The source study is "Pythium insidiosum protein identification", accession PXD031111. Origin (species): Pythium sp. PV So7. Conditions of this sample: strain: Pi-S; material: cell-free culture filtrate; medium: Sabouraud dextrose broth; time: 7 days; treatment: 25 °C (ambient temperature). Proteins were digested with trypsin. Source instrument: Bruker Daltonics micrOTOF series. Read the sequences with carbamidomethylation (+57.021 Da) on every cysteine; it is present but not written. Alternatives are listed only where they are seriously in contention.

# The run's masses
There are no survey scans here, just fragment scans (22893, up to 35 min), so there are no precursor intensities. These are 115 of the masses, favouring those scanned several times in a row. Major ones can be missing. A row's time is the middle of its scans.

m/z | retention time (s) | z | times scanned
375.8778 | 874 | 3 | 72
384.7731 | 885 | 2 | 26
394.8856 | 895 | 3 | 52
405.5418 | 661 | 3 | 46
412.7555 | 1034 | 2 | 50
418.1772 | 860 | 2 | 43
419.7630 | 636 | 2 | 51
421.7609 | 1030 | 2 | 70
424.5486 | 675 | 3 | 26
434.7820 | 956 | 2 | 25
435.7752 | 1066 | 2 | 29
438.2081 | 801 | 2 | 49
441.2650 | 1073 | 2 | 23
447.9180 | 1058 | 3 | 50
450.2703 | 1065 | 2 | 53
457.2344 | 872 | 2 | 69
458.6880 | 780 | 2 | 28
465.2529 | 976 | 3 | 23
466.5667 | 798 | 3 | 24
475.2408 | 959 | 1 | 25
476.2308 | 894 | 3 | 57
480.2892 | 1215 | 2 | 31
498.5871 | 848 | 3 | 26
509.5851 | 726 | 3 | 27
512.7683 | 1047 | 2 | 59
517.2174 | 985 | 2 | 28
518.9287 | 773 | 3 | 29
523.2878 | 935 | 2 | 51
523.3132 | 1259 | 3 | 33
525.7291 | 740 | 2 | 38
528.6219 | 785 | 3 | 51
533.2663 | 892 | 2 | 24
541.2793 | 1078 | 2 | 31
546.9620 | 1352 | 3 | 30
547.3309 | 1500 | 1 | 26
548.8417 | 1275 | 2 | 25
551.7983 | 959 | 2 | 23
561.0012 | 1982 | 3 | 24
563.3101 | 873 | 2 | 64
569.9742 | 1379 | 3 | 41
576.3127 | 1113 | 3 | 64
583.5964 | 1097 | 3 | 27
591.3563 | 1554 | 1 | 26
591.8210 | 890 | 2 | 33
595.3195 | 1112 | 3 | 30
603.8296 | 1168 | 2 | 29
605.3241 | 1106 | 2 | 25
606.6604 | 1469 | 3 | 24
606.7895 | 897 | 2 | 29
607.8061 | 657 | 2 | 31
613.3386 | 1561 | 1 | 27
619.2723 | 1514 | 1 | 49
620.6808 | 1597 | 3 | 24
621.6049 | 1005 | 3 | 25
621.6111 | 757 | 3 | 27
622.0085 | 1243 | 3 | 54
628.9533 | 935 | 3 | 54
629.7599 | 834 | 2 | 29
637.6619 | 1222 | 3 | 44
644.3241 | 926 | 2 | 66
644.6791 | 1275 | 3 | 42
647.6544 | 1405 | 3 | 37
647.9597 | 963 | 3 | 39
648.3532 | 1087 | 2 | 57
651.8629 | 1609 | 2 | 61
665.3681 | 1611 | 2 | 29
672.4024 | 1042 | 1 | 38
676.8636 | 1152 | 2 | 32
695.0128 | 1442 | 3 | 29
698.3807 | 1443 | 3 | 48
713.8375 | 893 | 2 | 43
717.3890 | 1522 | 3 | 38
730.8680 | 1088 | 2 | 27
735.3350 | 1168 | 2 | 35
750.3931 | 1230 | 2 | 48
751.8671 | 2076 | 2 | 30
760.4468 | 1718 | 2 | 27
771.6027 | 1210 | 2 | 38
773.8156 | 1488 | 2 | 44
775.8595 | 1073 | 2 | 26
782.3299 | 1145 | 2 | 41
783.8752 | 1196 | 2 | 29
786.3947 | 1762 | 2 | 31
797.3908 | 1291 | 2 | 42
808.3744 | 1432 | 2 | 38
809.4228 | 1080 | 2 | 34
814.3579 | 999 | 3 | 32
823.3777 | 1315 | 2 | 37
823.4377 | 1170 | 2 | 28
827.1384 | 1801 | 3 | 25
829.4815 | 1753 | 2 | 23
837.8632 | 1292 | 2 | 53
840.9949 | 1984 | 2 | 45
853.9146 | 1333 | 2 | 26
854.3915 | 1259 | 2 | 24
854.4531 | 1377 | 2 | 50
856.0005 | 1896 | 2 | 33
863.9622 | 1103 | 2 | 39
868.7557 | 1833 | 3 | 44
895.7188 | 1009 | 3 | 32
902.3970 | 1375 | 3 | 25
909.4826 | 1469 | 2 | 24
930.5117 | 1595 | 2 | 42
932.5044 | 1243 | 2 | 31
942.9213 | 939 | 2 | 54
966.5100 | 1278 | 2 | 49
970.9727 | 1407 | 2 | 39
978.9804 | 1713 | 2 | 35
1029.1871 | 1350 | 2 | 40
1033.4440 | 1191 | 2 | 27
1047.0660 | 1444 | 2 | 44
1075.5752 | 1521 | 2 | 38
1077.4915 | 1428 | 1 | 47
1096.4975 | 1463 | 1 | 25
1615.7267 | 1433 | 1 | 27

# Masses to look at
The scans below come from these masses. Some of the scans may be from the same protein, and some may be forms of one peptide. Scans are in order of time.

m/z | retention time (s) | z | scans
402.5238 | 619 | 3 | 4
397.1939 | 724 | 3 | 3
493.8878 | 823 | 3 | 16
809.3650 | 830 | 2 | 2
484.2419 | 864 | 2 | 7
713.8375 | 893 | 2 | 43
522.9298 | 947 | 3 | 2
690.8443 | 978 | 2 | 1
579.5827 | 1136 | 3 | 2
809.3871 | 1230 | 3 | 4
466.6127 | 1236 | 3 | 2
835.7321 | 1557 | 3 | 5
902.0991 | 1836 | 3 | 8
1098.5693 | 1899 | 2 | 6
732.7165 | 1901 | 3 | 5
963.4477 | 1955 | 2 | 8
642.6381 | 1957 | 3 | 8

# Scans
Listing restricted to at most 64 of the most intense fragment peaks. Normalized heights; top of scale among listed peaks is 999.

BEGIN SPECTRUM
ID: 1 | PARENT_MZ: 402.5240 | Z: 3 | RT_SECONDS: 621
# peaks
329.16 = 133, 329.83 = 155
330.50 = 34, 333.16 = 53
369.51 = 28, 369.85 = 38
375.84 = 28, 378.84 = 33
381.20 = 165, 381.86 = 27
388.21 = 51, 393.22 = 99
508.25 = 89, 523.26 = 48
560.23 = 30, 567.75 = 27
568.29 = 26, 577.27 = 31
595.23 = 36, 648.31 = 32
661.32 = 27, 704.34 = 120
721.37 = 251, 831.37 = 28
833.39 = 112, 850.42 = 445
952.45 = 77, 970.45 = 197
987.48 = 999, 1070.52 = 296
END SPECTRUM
Peak assignments: y3 +FAR = 393.22, y4 +D = 508.25, y6 +GR = 721.37, y7 +E = 850.42, y8 +H = 987.48, y8³⁺ = 329.83, y6-NH3 = 704.34, y7-NH3 = 833.39, y8-NH3 = 970.45, y9-CH4SO = 1070.52
Interpretation: AM[Oxidation]HEGRDFAR
ID confidence: firm
Other contenders: none in contention

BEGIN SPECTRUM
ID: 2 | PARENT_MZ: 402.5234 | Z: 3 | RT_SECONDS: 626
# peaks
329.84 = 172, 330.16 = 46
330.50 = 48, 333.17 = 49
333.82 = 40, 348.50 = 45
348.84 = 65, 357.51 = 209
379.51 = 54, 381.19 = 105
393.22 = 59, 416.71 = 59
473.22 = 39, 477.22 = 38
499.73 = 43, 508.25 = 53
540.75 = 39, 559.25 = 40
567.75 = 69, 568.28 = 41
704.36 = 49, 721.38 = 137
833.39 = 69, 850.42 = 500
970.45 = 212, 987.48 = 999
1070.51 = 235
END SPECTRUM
The same precursor as scan 1 and at about the same time. Recurring here: scan 1's y3, y4, y6, y7 and y8.
Peak assignments: y3 +FAR = 393.22, y4 +D = 508.25, y6 +GR = 721.38, y7 +E = 850.42, y8 +H = 987.48, y9²⁺ +M[Oxidation] = 567.75, y6-NH3 = 704.36, y7-NH3 = 833.39, y7-H2O²⁺ = 416.71, y8-NH3 = 970.45, y9-CH4SO = 1070.51, y9-NH3²⁺ = 559.25
Interpretation: AM[Oxidation]HEGRDFAR
ID confidence: firm
Other contenders: none in contention

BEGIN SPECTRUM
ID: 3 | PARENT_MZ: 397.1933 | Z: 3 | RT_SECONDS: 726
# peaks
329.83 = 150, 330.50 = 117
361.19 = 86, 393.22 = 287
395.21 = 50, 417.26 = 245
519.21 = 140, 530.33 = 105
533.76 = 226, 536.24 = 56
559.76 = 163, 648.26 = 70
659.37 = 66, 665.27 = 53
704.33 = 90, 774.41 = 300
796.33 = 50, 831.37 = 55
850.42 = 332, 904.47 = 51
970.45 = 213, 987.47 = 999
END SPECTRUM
Relative to scan 2, this peptide measures about 15.99 Da lighter. The peaks in common include scan 2's y3, y7 and y8. Moved by the same mass, divided by the ion's charge: scan 2's y9²⁺ to 559.76.
Peak assignments: y3 +FAR = 393.22, y6²⁺ +GRD = 361.19, y7 +E = 850.42, y8 +H = 987.47, y9²⁺ +M = 559.76, y8-NH3 = 970.45
Interpretation: AMHEGRDFAR
ID confidence: firm
Other contenders: none in contention

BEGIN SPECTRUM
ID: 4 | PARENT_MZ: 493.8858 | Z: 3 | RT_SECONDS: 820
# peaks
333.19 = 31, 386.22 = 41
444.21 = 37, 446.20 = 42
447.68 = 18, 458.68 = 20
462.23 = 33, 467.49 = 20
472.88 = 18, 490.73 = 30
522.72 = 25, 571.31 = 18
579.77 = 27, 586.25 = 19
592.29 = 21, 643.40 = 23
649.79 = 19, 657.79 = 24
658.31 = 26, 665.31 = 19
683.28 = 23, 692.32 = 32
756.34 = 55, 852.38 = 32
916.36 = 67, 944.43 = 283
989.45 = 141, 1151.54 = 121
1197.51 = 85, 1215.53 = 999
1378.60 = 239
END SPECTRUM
Peak assignments: y3 +SAR = 333.19, y4 +E = 462.23, y6 +M[Oxidation]F = 756.34, y7 +C = 916.36, y7²⁺ = 458.68, y8²⁺ +K = 522.72, y9²⁺ +N = 579.77, y10 +G = 1215.53, y11 +Y = 1378.60, y7-CH4SO = 852.38, y10-CH4SO = 1151.54, y10-H2O = 1197.51
Interpretation: TYGNKCM[Oxidation]FESAR
ID confidence: firm
Other contenders: none in contention

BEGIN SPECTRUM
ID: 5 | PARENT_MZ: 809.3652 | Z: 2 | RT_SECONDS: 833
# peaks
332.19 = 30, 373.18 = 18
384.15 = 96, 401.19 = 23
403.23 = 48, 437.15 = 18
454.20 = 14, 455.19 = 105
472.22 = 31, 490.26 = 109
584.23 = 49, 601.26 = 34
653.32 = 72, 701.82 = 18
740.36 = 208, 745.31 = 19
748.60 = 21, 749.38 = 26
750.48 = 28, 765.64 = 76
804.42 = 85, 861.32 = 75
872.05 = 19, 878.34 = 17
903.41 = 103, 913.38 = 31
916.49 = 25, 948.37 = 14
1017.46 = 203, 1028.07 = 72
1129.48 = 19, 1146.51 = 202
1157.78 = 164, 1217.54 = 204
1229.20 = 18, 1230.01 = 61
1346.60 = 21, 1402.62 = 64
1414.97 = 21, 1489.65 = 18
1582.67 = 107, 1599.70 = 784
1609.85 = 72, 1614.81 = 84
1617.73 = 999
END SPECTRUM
Peak assignments: y3 +ANK = 332.19, y4 +A = 403.23, y5 +S = 490.26, y6 +Y = 653.32, y7 +S = 740.36, y8 +Y = 903.41, y9 +N = 1017.46, y10 +E = 1146.51, y11 +A = 1217.54, y13 +GQ = 1402.62, y13²⁺ = 701.82, y14 +S = 1489.65, b5 = 472.22, b6 +E = 601.26, y10-NH3 = 1129.48, b4-NH3 = 384.15, b5-H2O = 454.20, b5-NH3 = 455.19, b6-NH3 = 584.23, b8-NH3 = 861.32, b9-NH3 = 948.37
Interpretation: QSGQAENYSYSAANK
ID confidence: firm
Other contenders: none in contention

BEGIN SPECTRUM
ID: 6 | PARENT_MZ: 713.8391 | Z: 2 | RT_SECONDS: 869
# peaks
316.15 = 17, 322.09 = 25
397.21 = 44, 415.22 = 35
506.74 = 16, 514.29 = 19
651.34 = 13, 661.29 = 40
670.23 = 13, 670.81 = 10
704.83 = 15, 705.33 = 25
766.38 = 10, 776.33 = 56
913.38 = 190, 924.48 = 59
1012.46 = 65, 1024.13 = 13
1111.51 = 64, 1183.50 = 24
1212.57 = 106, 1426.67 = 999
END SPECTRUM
Peak assignments: none
Interpretation: not identified

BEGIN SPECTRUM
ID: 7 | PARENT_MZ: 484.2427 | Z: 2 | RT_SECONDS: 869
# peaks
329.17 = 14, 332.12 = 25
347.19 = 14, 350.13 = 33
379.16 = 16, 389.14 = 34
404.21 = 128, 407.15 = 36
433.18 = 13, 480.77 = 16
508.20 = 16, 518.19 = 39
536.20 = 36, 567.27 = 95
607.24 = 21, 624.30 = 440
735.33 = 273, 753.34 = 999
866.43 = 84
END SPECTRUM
Peak assignments: y3 +EAK = 347.19, y4 +G = 404.21, y5 +Y = 567.27, y6 +G = 624.30, y7 +E = 753.34, y8 +L = 866.43, y7-H2O = 735.33, EGY-H2O internal = 332.12, EGY internal = 350.13, EGYG internal = 407.15
Interpretation: TLEGYGEAK
ID confidence: firm
Other contenders: none in contention

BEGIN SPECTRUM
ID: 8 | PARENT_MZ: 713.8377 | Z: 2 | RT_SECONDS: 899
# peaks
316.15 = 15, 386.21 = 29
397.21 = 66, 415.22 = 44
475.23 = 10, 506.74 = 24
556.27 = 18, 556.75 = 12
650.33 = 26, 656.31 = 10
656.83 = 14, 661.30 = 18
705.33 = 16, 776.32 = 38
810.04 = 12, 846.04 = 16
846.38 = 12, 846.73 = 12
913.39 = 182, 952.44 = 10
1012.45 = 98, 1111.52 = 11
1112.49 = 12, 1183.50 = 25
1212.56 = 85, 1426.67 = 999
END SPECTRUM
Peak assignments: none
Interpretation: not identified

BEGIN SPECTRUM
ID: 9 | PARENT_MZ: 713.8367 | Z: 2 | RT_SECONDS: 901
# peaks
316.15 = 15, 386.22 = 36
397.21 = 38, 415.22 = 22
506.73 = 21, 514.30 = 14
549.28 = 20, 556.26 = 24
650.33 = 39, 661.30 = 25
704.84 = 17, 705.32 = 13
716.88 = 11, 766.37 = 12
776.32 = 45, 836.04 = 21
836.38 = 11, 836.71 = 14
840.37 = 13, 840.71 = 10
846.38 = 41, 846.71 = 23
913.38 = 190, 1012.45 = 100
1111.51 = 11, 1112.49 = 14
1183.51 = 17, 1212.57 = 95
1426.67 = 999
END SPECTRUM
Peak assignments: none
Interpretation: unassigned

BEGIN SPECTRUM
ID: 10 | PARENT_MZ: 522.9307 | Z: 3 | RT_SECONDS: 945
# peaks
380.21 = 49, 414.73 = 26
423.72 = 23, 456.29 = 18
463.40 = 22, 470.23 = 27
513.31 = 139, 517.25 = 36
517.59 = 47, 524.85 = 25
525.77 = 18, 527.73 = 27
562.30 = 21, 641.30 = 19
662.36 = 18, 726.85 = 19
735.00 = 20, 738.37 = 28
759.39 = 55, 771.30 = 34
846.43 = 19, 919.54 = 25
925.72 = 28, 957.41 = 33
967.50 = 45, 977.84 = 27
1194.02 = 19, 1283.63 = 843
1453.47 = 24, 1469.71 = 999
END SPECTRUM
Peak assignments: y4 = 456.29, y5 +G = 513.31, y9 = 967.50, y11 +CR = 1283.63, y12 +W = 1469.71, b8²⁺ = 527.73, y12-NH3²⁺ = 726.85, precursor-NH3³⁺ = 517.25, precursor-NH3³⁺ iso1 = 517.59
Interpretation: PWCRPQNDGPALR
ID confidence: firm
Other contenders: none in contention

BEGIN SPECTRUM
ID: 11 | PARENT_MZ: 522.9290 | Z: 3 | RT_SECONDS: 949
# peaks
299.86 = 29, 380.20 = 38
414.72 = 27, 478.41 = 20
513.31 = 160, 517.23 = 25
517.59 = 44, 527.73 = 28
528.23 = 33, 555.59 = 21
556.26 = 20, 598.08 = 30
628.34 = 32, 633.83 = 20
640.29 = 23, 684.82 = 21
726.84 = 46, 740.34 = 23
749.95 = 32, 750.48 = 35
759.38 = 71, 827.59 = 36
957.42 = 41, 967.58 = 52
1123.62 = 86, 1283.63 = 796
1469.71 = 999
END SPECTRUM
Same precursor as scan 10 and at about the same time. Shared peaks include that scan's b8²⁺, y5, y11 and y12.
Peak assignments: y5 = 513.31, y6 +D = 628.34, y10 = 1123.62, y11 +C = 1283.63, y12 +W = 1469.71, b8²⁺ = 527.73, b11²⁺ +GPA = 640.29, y12-NH3²⁺ = 726.84, b8²⁺ iso1 = 528.23
Interpretation: PWCRPQNDGPALR
ID confidence: firm
Other contenders: none in contention

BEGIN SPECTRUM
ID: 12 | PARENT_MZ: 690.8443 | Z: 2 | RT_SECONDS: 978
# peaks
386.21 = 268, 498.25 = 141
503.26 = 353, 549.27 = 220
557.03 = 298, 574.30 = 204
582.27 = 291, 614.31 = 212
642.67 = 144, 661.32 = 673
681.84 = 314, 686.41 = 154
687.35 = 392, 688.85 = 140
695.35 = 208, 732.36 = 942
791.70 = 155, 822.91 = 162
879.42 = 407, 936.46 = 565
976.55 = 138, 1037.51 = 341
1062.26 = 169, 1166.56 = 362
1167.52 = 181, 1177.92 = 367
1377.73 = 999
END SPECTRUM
Peak assignments: y5 = 503.26, y6 +A = 574.30, y7 +S = 661.32, y8 +A = 732.36, y9 +F = 879.42, y10 +G = 936.46, y11 +T = 1037.51, y12 +E = 1166.56, precursor-H2O²⁺ = 681.84
Interpretation: ITETGFASAGSSPR
ID confidence: firm
Other contenders: none in contention

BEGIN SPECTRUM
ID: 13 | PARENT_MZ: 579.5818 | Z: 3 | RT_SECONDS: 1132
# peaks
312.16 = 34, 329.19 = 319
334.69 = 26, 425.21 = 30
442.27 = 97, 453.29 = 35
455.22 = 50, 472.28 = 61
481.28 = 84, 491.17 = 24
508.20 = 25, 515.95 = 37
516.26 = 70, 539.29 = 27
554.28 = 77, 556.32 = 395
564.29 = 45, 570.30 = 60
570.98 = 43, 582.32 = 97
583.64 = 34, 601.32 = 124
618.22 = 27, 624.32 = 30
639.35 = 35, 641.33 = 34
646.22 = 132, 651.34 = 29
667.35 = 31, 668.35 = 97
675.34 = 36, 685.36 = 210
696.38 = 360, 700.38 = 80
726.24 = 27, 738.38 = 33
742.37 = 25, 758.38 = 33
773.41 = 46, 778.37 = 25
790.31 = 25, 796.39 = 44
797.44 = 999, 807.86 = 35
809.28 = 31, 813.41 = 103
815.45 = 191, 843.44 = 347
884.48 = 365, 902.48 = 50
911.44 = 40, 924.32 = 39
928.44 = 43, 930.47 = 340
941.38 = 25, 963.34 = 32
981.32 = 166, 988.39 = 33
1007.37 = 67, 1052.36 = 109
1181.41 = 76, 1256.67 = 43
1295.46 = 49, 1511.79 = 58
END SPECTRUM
Peak assignments: y3 +PGR = 329.19, y4 +L = 442.27, y5 +N = 556.32, y6 +E = 685.36, y8 +GA = 813.41, y9 +D = 928.44, b5 = 646.22, b6 +Y = 809.28, b7 +D = 924.32, b8 +G = 981.32, b9 +A = 1052.36, b10 +E = 1181.41, b11 +N = 1295.46, y3-NH3 = 312.16, y5-NH3 = 539.29, y6-H2O = 667.35, y6-NH3 = 668.35, y7-H2O = 738.38, y8-NH3 = 796.39, y9-NH3 = 911.44, b8-H2O = 963.34, a5 = 618.22
Interpretation: YYGDM[Oxidation]YDGAENLPGR
ID confidence: firm
Other contenders: none in contention

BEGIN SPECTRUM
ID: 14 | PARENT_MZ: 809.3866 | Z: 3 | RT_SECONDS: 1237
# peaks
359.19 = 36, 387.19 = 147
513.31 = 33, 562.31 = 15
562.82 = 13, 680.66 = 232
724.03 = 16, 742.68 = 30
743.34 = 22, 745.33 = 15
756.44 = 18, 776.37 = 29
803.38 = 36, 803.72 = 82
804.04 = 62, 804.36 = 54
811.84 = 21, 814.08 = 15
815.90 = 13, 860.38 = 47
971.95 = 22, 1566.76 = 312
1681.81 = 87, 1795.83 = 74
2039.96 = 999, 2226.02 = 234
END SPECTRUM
Peak assignments: y5 = 513.31, y10²⁺ = 562.31, y13 +PWC = 1566.76, y14 +D = 1681.81, y15 +N = 1795.83, y16²⁺ +F = 971.95, y17 +P = 2039.96, y19 +GE = 2226.02, y19³⁺ = 742.68, b4 = 387.19, b8 = 860.38, precursor-H2O³⁺ = 803.38
Interpretation: VTGEPFNDPWCRPQNDGPALR
ID confidence: good
Other contenders: none in contention

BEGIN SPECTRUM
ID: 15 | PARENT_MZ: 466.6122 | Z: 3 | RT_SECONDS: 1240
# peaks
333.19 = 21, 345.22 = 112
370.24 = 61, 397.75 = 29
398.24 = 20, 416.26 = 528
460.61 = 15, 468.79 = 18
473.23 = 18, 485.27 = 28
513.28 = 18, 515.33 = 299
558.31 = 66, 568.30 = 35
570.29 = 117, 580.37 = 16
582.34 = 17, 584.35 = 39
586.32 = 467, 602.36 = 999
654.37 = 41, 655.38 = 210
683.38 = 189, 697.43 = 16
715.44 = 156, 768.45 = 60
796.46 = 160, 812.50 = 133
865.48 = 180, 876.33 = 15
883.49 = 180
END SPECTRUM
Peak assignments: y3 +IGR = 345.22, y4 +A = 416.26, y5 +V = 515.33, y6 +S = 602.36, y7 +L = 715.44, y8 +P = 812.50, b5 = 473.23, b6 +L = 586.32, b7 +P = 683.38, b8 +L = 796.46, b9 +S = 883.49, y6-H2O = 584.35, y7-H2O = 697.43, y8-H2O²⁺ = 397.75, y8-NH3²⁺ = 398.24, b6-H2O = 568.30, b7-H2O²⁺ = 333.19, b9-H2O = 865.48, a8 = 768.45, precursor-H2O³⁺ = 460.61, KAGL internal = 370.24
Interpretation: TDKAGLPLSVAIGR
ID confidence: firm
Other contenders: none in contention

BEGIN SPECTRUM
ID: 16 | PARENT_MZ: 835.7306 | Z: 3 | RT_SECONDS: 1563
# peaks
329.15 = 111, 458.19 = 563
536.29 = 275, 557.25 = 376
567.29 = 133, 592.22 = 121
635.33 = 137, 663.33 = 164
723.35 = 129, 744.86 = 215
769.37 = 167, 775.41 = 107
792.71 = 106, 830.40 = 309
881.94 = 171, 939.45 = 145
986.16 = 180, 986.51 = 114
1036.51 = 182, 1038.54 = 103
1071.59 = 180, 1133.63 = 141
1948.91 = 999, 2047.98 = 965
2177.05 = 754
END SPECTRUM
Peak assignments: y11²⁺ = 723.35, y14²⁺ +AFV = 881.94, y15²⁺ +D = 939.45, y16 +A = 1948.91, y17 +V = 2047.98, y18 +E = 2177.05, b3 +[Acetyl]-SAQ = 329.15, b4 +E = 458.19, b5 +V = 557.25, b12²⁺ = 663.33, b13²⁺ +Y = 744.86
Interpretation: [Acetyl]-SAQEVADAFVKHYYTTFDTNR
ID confidence: good
Other contenders: none in contention

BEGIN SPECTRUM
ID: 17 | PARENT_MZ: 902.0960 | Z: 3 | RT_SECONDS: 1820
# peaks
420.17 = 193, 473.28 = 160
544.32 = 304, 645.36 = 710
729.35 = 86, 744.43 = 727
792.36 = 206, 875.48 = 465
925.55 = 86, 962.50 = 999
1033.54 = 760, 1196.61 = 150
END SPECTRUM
Peak assignments: y4 = 473.28, y5 +A = 544.32, y6 +T = 645.36, y7 +V = 744.43, y8 +M = 875.48, y9 +S = 962.50, y10 +A = 1033.54, y11 +Y = 1196.61, b8 = 792.36
Interpretation: DTGFSQGVNDLTWSYASMVTANLAR
ID confidence: good
Other contenders: none in contention

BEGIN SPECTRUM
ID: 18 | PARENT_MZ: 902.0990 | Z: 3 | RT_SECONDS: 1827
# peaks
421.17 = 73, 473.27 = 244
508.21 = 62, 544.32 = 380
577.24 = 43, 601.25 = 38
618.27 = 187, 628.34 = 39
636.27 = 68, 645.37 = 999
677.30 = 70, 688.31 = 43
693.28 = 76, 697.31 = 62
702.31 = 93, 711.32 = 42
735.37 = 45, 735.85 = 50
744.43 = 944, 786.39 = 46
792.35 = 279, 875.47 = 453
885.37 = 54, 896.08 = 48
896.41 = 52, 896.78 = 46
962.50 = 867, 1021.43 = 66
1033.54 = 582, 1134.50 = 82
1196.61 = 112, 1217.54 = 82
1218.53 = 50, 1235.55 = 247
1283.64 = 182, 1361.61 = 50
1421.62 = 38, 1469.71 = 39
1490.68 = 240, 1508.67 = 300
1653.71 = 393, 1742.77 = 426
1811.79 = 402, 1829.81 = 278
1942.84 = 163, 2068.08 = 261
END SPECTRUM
The same precursor as scan 17 and at about the same time. Recurring here: that scan's y4, y5, y6, y7, y8, y9, y10 and y11.
Peak assignments: y4 = 473.27, y5 +A = 544.32, y6 +T = 645.37, y7 +V = 744.43, y8 +M = 875.47, y9 +S = 962.50, y10 +A = 1033.54, y11 +Y = 1196.61, y12 +S = 1283.64, y13 +W = 1469.71, y13²⁺ = 735.37, b4 = 421.17, b5 +S = 508.21, b6 +Q = 636.27, b7 +G = 693.28, b8 +V = 792.35, b10 +ND = 1021.43, b11 +L = 1134.50, b12 +T = 1235.55, b13 +W = 1421.62, b14 +S = 1508.67, b16 +YA = 1742.77, b17 +S = 1829.81, y6-NH3 = 628.34, b12-H2O = 1217.54, b12-NH3 = 1218.53, b14-H2O = 1490.68, b15-H2O = 1653.71, b17-H2O = 1811.79, b18-H2O = 1942.84, precursor-H2O³⁺ = 896.08, precursor-NH3³⁺ = 896.41
Interpretation: DTGFSQGVNDLTWSYASMVTANLAR
ID confidence: firm
Other contenders: none in contention

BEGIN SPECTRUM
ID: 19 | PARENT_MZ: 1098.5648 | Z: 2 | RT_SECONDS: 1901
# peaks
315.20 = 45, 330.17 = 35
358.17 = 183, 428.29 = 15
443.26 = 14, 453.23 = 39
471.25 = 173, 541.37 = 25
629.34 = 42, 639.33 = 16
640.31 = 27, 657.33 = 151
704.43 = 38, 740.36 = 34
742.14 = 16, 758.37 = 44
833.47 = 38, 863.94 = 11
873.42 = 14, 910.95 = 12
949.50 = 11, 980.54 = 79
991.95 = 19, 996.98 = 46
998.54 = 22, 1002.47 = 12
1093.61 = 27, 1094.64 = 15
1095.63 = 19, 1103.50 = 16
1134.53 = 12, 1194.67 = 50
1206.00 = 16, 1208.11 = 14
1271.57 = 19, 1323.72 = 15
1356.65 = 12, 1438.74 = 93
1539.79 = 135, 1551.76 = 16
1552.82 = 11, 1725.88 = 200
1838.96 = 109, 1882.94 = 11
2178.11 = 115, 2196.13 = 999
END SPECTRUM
Peak assignments: y3 +APK = 315.20, y4 +L = 428.29, y5 +L = 541.37, y6 +Y = 704.43, y7 +E = 833.47, y8 +F = 980.54, y10 +TL = 1194.67, y11 +E = 1323.72, y12 +D = 1438.74, y13 +T = 1539.79, y14 +W = 1725.88, y15 +I = 1838.96, b4 = 358.17, b5 +I = 471.25, b6 +W = 657.33, b7 +T = 758.37, b8 +D = 873.42, b9 +E = 1002.47, b10 +T = 1103.50, b6-H2O = 639.33, b6-NH3 = 640.31, b7-H2O = 740.36, a4 = 330.17, a5 = 443.26, a6 = 629.34, precursor = 2196.13
Interpretation: NSGVIWTDETLFEYLLAPK
ID confidence: firm
Other contenders: none in contention

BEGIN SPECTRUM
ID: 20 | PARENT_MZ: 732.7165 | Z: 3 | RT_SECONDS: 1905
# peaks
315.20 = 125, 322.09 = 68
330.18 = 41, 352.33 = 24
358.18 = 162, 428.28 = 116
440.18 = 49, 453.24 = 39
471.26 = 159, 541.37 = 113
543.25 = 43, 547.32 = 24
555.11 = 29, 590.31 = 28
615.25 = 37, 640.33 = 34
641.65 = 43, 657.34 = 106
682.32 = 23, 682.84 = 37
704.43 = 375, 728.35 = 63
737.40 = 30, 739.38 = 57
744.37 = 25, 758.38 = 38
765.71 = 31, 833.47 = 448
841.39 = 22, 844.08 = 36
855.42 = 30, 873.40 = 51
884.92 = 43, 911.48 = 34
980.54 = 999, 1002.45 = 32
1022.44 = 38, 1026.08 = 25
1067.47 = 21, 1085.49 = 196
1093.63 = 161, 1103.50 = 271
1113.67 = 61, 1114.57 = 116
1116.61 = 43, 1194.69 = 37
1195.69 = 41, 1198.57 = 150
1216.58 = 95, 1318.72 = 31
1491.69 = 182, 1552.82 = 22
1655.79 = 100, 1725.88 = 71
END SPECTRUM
The same neutral mass as scan 19, in a different charge state and at about the same time. Shared peaks include scan 19's y3, y4, y5, y6, y7, y8, y10 and y14.
Peak assignments: y3 +APK = 315.20, y4 +L = 428.28, y5 +L = 541.37, y6 +Y = 704.43, y7 +E = 833.47, y8 +F = 980.54, y9 +L = 1093.63, y9²⁺ = 547.32, y10 +T = 1194.69, y14 = 1725.88, b4 = 358.18, b5 +I = 471.26, b6 +W = 657.34, b7 +T = 758.38, b8 +D = 873.40, b9 +E = 1002.45, b10 +T = 1103.50, b11 +L = 1216.58, b14 +FEY = 1655.79, y15-NH3²⁺ = 911.48, b5-H2O = 453.24, b10-H2O = 1085.49, b11-H2O = 1198.57, FEY internal = 440.18, y10 iso1 = 1195.69
Interpretation: NSGVIWTDETLFEYLLAPK
ID confidence: good
Other contenders: NSGVIWTEDTLFEYLLAPK (speculative)

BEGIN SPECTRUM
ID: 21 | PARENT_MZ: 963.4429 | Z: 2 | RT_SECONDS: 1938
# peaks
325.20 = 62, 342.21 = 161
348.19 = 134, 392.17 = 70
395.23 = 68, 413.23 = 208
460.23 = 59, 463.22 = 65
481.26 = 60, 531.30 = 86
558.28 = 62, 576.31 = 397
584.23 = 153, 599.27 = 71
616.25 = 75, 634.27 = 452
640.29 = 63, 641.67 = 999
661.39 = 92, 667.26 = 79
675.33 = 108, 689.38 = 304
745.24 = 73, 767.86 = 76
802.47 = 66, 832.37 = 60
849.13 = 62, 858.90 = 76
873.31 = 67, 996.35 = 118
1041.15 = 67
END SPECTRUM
Peak assignments: y6 = 634.27, y9 +SCD = 996.35, b5 = 576.31, b6 +L = 689.38, b7 +I = 802.47, y6-H2O = 616.25, b4-H2O = 395.23, b5-H2O = 558.28, a6 = 661.39
Interpretation: DLIAYLIQSCDPSNTSE
ID confidence: good
Other contenders: none in contention

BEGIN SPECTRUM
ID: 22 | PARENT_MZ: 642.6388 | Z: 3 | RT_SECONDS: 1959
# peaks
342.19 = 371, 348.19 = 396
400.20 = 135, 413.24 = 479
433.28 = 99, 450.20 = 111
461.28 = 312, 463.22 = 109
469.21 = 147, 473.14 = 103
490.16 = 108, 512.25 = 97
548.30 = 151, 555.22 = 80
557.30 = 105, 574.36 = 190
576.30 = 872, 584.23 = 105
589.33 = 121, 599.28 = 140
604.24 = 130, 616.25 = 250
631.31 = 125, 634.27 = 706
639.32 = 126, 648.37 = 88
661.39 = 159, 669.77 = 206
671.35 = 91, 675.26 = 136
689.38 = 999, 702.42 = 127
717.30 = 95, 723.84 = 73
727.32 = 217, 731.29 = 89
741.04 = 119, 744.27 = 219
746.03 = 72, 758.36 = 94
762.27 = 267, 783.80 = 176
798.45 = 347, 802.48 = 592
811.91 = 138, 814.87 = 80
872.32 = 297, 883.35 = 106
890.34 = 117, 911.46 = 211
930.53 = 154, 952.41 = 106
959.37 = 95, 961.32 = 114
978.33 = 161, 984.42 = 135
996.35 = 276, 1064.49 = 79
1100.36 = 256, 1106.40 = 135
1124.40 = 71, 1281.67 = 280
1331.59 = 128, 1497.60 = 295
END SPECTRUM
The same neutral mass as scan 21, at another charge and at about the same time. Shared peaks include scan 21's b5, b6, b7, y6 and y9.
Peak assignments: y6 = 634.27, y9 +SCD = 996.35, y10 +Q = 1124.40, b4 = 413.24, b5 +Y = 576.30, b6 +L = 689.38, b7 +I = 802.48, b8 +Q = 930.53, y6-H2O = 616.25, y7-H2O = 731.29, y9-H2O = 978.33, y10-H2O = 1106.40, a5 = 548.30, a6 = 661.39, IAY internal = 348.19
Interpretation: DLIAYLIQSCDPSNTSE
ID confidence: good
Other contenders: none in contention

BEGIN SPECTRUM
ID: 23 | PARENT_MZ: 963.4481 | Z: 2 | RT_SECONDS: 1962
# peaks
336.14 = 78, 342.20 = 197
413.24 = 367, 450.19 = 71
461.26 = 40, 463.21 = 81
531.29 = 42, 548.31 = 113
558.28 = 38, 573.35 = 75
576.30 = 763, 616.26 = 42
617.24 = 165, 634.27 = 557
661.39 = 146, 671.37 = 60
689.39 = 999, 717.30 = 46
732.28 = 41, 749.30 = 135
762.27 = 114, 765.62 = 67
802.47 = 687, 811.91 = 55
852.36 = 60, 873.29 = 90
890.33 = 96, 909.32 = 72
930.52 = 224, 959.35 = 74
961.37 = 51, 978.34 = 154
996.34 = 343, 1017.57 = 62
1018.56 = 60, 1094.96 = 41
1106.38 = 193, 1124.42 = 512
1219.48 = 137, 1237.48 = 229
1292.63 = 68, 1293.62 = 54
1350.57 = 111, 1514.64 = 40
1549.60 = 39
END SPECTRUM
The same precursor as scan 21 and at about the same time. Recurring here: scan 21's b5, b6, b7, y6 and y9.
Peak assignments: y3 +TSE = 336.14, y4 +N = 450.19, y6 +PS = 634.27, y7 +D = 749.30, y8 +C = 909.32, y9 +S = 996.34, y10 +Q = 1124.42, y11 +I = 1237.48, y12 +L = 1350.57, b3 +DLI = 342.20, b4 +A = 413.24, b5 +Y = 576.30, b6 +L = 689.39, b7 +I = 802.47, b8 +Q = 930.52, b9 +S = 1017.57, b11 +CD = 1292.63, y6-H2O = 616.26, y6-NH3 = 617.24, y7-NH3 = 732.28, y9-H2O = 978.34, y10-H2O = 1106.38, y11-H2O = 1219.48, b6-H2O = 671.37, a5 = 548.31, a6 = 661.39
Interpretation: DLIAYLIQSCDPSNTSE
ID confidence: firm
Other contenders: none in contention

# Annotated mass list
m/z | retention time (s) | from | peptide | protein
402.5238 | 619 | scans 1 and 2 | AM[Oxidation]HEGRDFAR | glucan 1,4-alpha-glucosidase (A0AAD5Q4I3)
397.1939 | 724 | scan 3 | AMHEGRDFAR | glucan 1,4-alpha-glucosidase (A0AAD5Q4I3)
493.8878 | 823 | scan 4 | TYGNKCM[Oxidation]FESAR | Kazal-like domain-containing protein (A0AAD5LZL2)
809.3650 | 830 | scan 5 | QSGQAENYSYSAANK | Cytochrome c domain-containing protein (A0AAD5Q591)
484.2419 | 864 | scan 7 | TLEGYGEAK | glucan 1,4-alpha-glucosidase (A0AAD5Q4I3)
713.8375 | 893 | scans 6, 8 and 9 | unknown | -
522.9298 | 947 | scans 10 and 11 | PWCRPQNDGPALR | glucan 1,4-alpha-glucosidase (A0AAD5Q4I3)
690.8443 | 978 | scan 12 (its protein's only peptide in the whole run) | ITETGFASAGSSPR | glucan endo-1,3-beta-D-glucosidase (A0AAD5M8P0) (rests on one peptide)
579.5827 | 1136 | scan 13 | YYGDM[Oxidation]YDGAENLPGR | glucan 1,4-alpha-glucosidase (A0AAD5Q4I3)
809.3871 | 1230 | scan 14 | VTGEPFNDPWCRPQNDGPALR | glucan 1,4-alpha-glucosidase (A0AAD5Q4I3)
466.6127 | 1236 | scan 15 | TDKAGLPLSVAIGR | glucan 1,4-alpha-glucosidase (A0AAD5Q4I3)
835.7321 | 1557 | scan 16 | [Acetyl]-SAQEVADAFVKHYYTTFDTNR | Nuclear transport factor 2 (A0AAD5M6H8)
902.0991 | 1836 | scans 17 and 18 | DTGFSQGVNDLTWSYASMVTANLAR | glucan 1,4-alpha-glucosidase (A0AAD5Q4I3)
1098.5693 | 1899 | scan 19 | NSGVIWTDETLFEYLLAPK | Cytochrome c domain-containing protein (A0AAD5Q591)
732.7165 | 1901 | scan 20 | NSGVIWTDETLFEYLLAPK | Cytochrome c domain-containing protein (A0AAD5Q591)
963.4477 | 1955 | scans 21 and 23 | DLIAYLIQSCDPSNTSE | Cytochrome c domain-containing protein (A0AAD5Q591)
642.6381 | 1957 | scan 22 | DLIAYLIQSCDPSNTSE | Cytochrome c domain-containing protein (A0AAD5Q591)

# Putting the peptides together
- Scans 1, 2, 3, 7, 10, 11, 13, 14, 15, 17 and 18: 7 peptides of glucan 1,4-alpha-glucosidase (P43SY_011123, A0AAD5Q4I3, Pythium insidiosum). These scans cover residues 34-42, 45-65, 134-143, 233-261 and 359-383 of its 392 residues.
- Scans 5, 19, 20, 21, 22 and 23: 3 peptides of Cytochrome c domain-containing protein (P43SY_006607, A0AAD5Q591, Pythium insidiosum). These scans cover residues 46-79 and 100-116 of its 116 residues.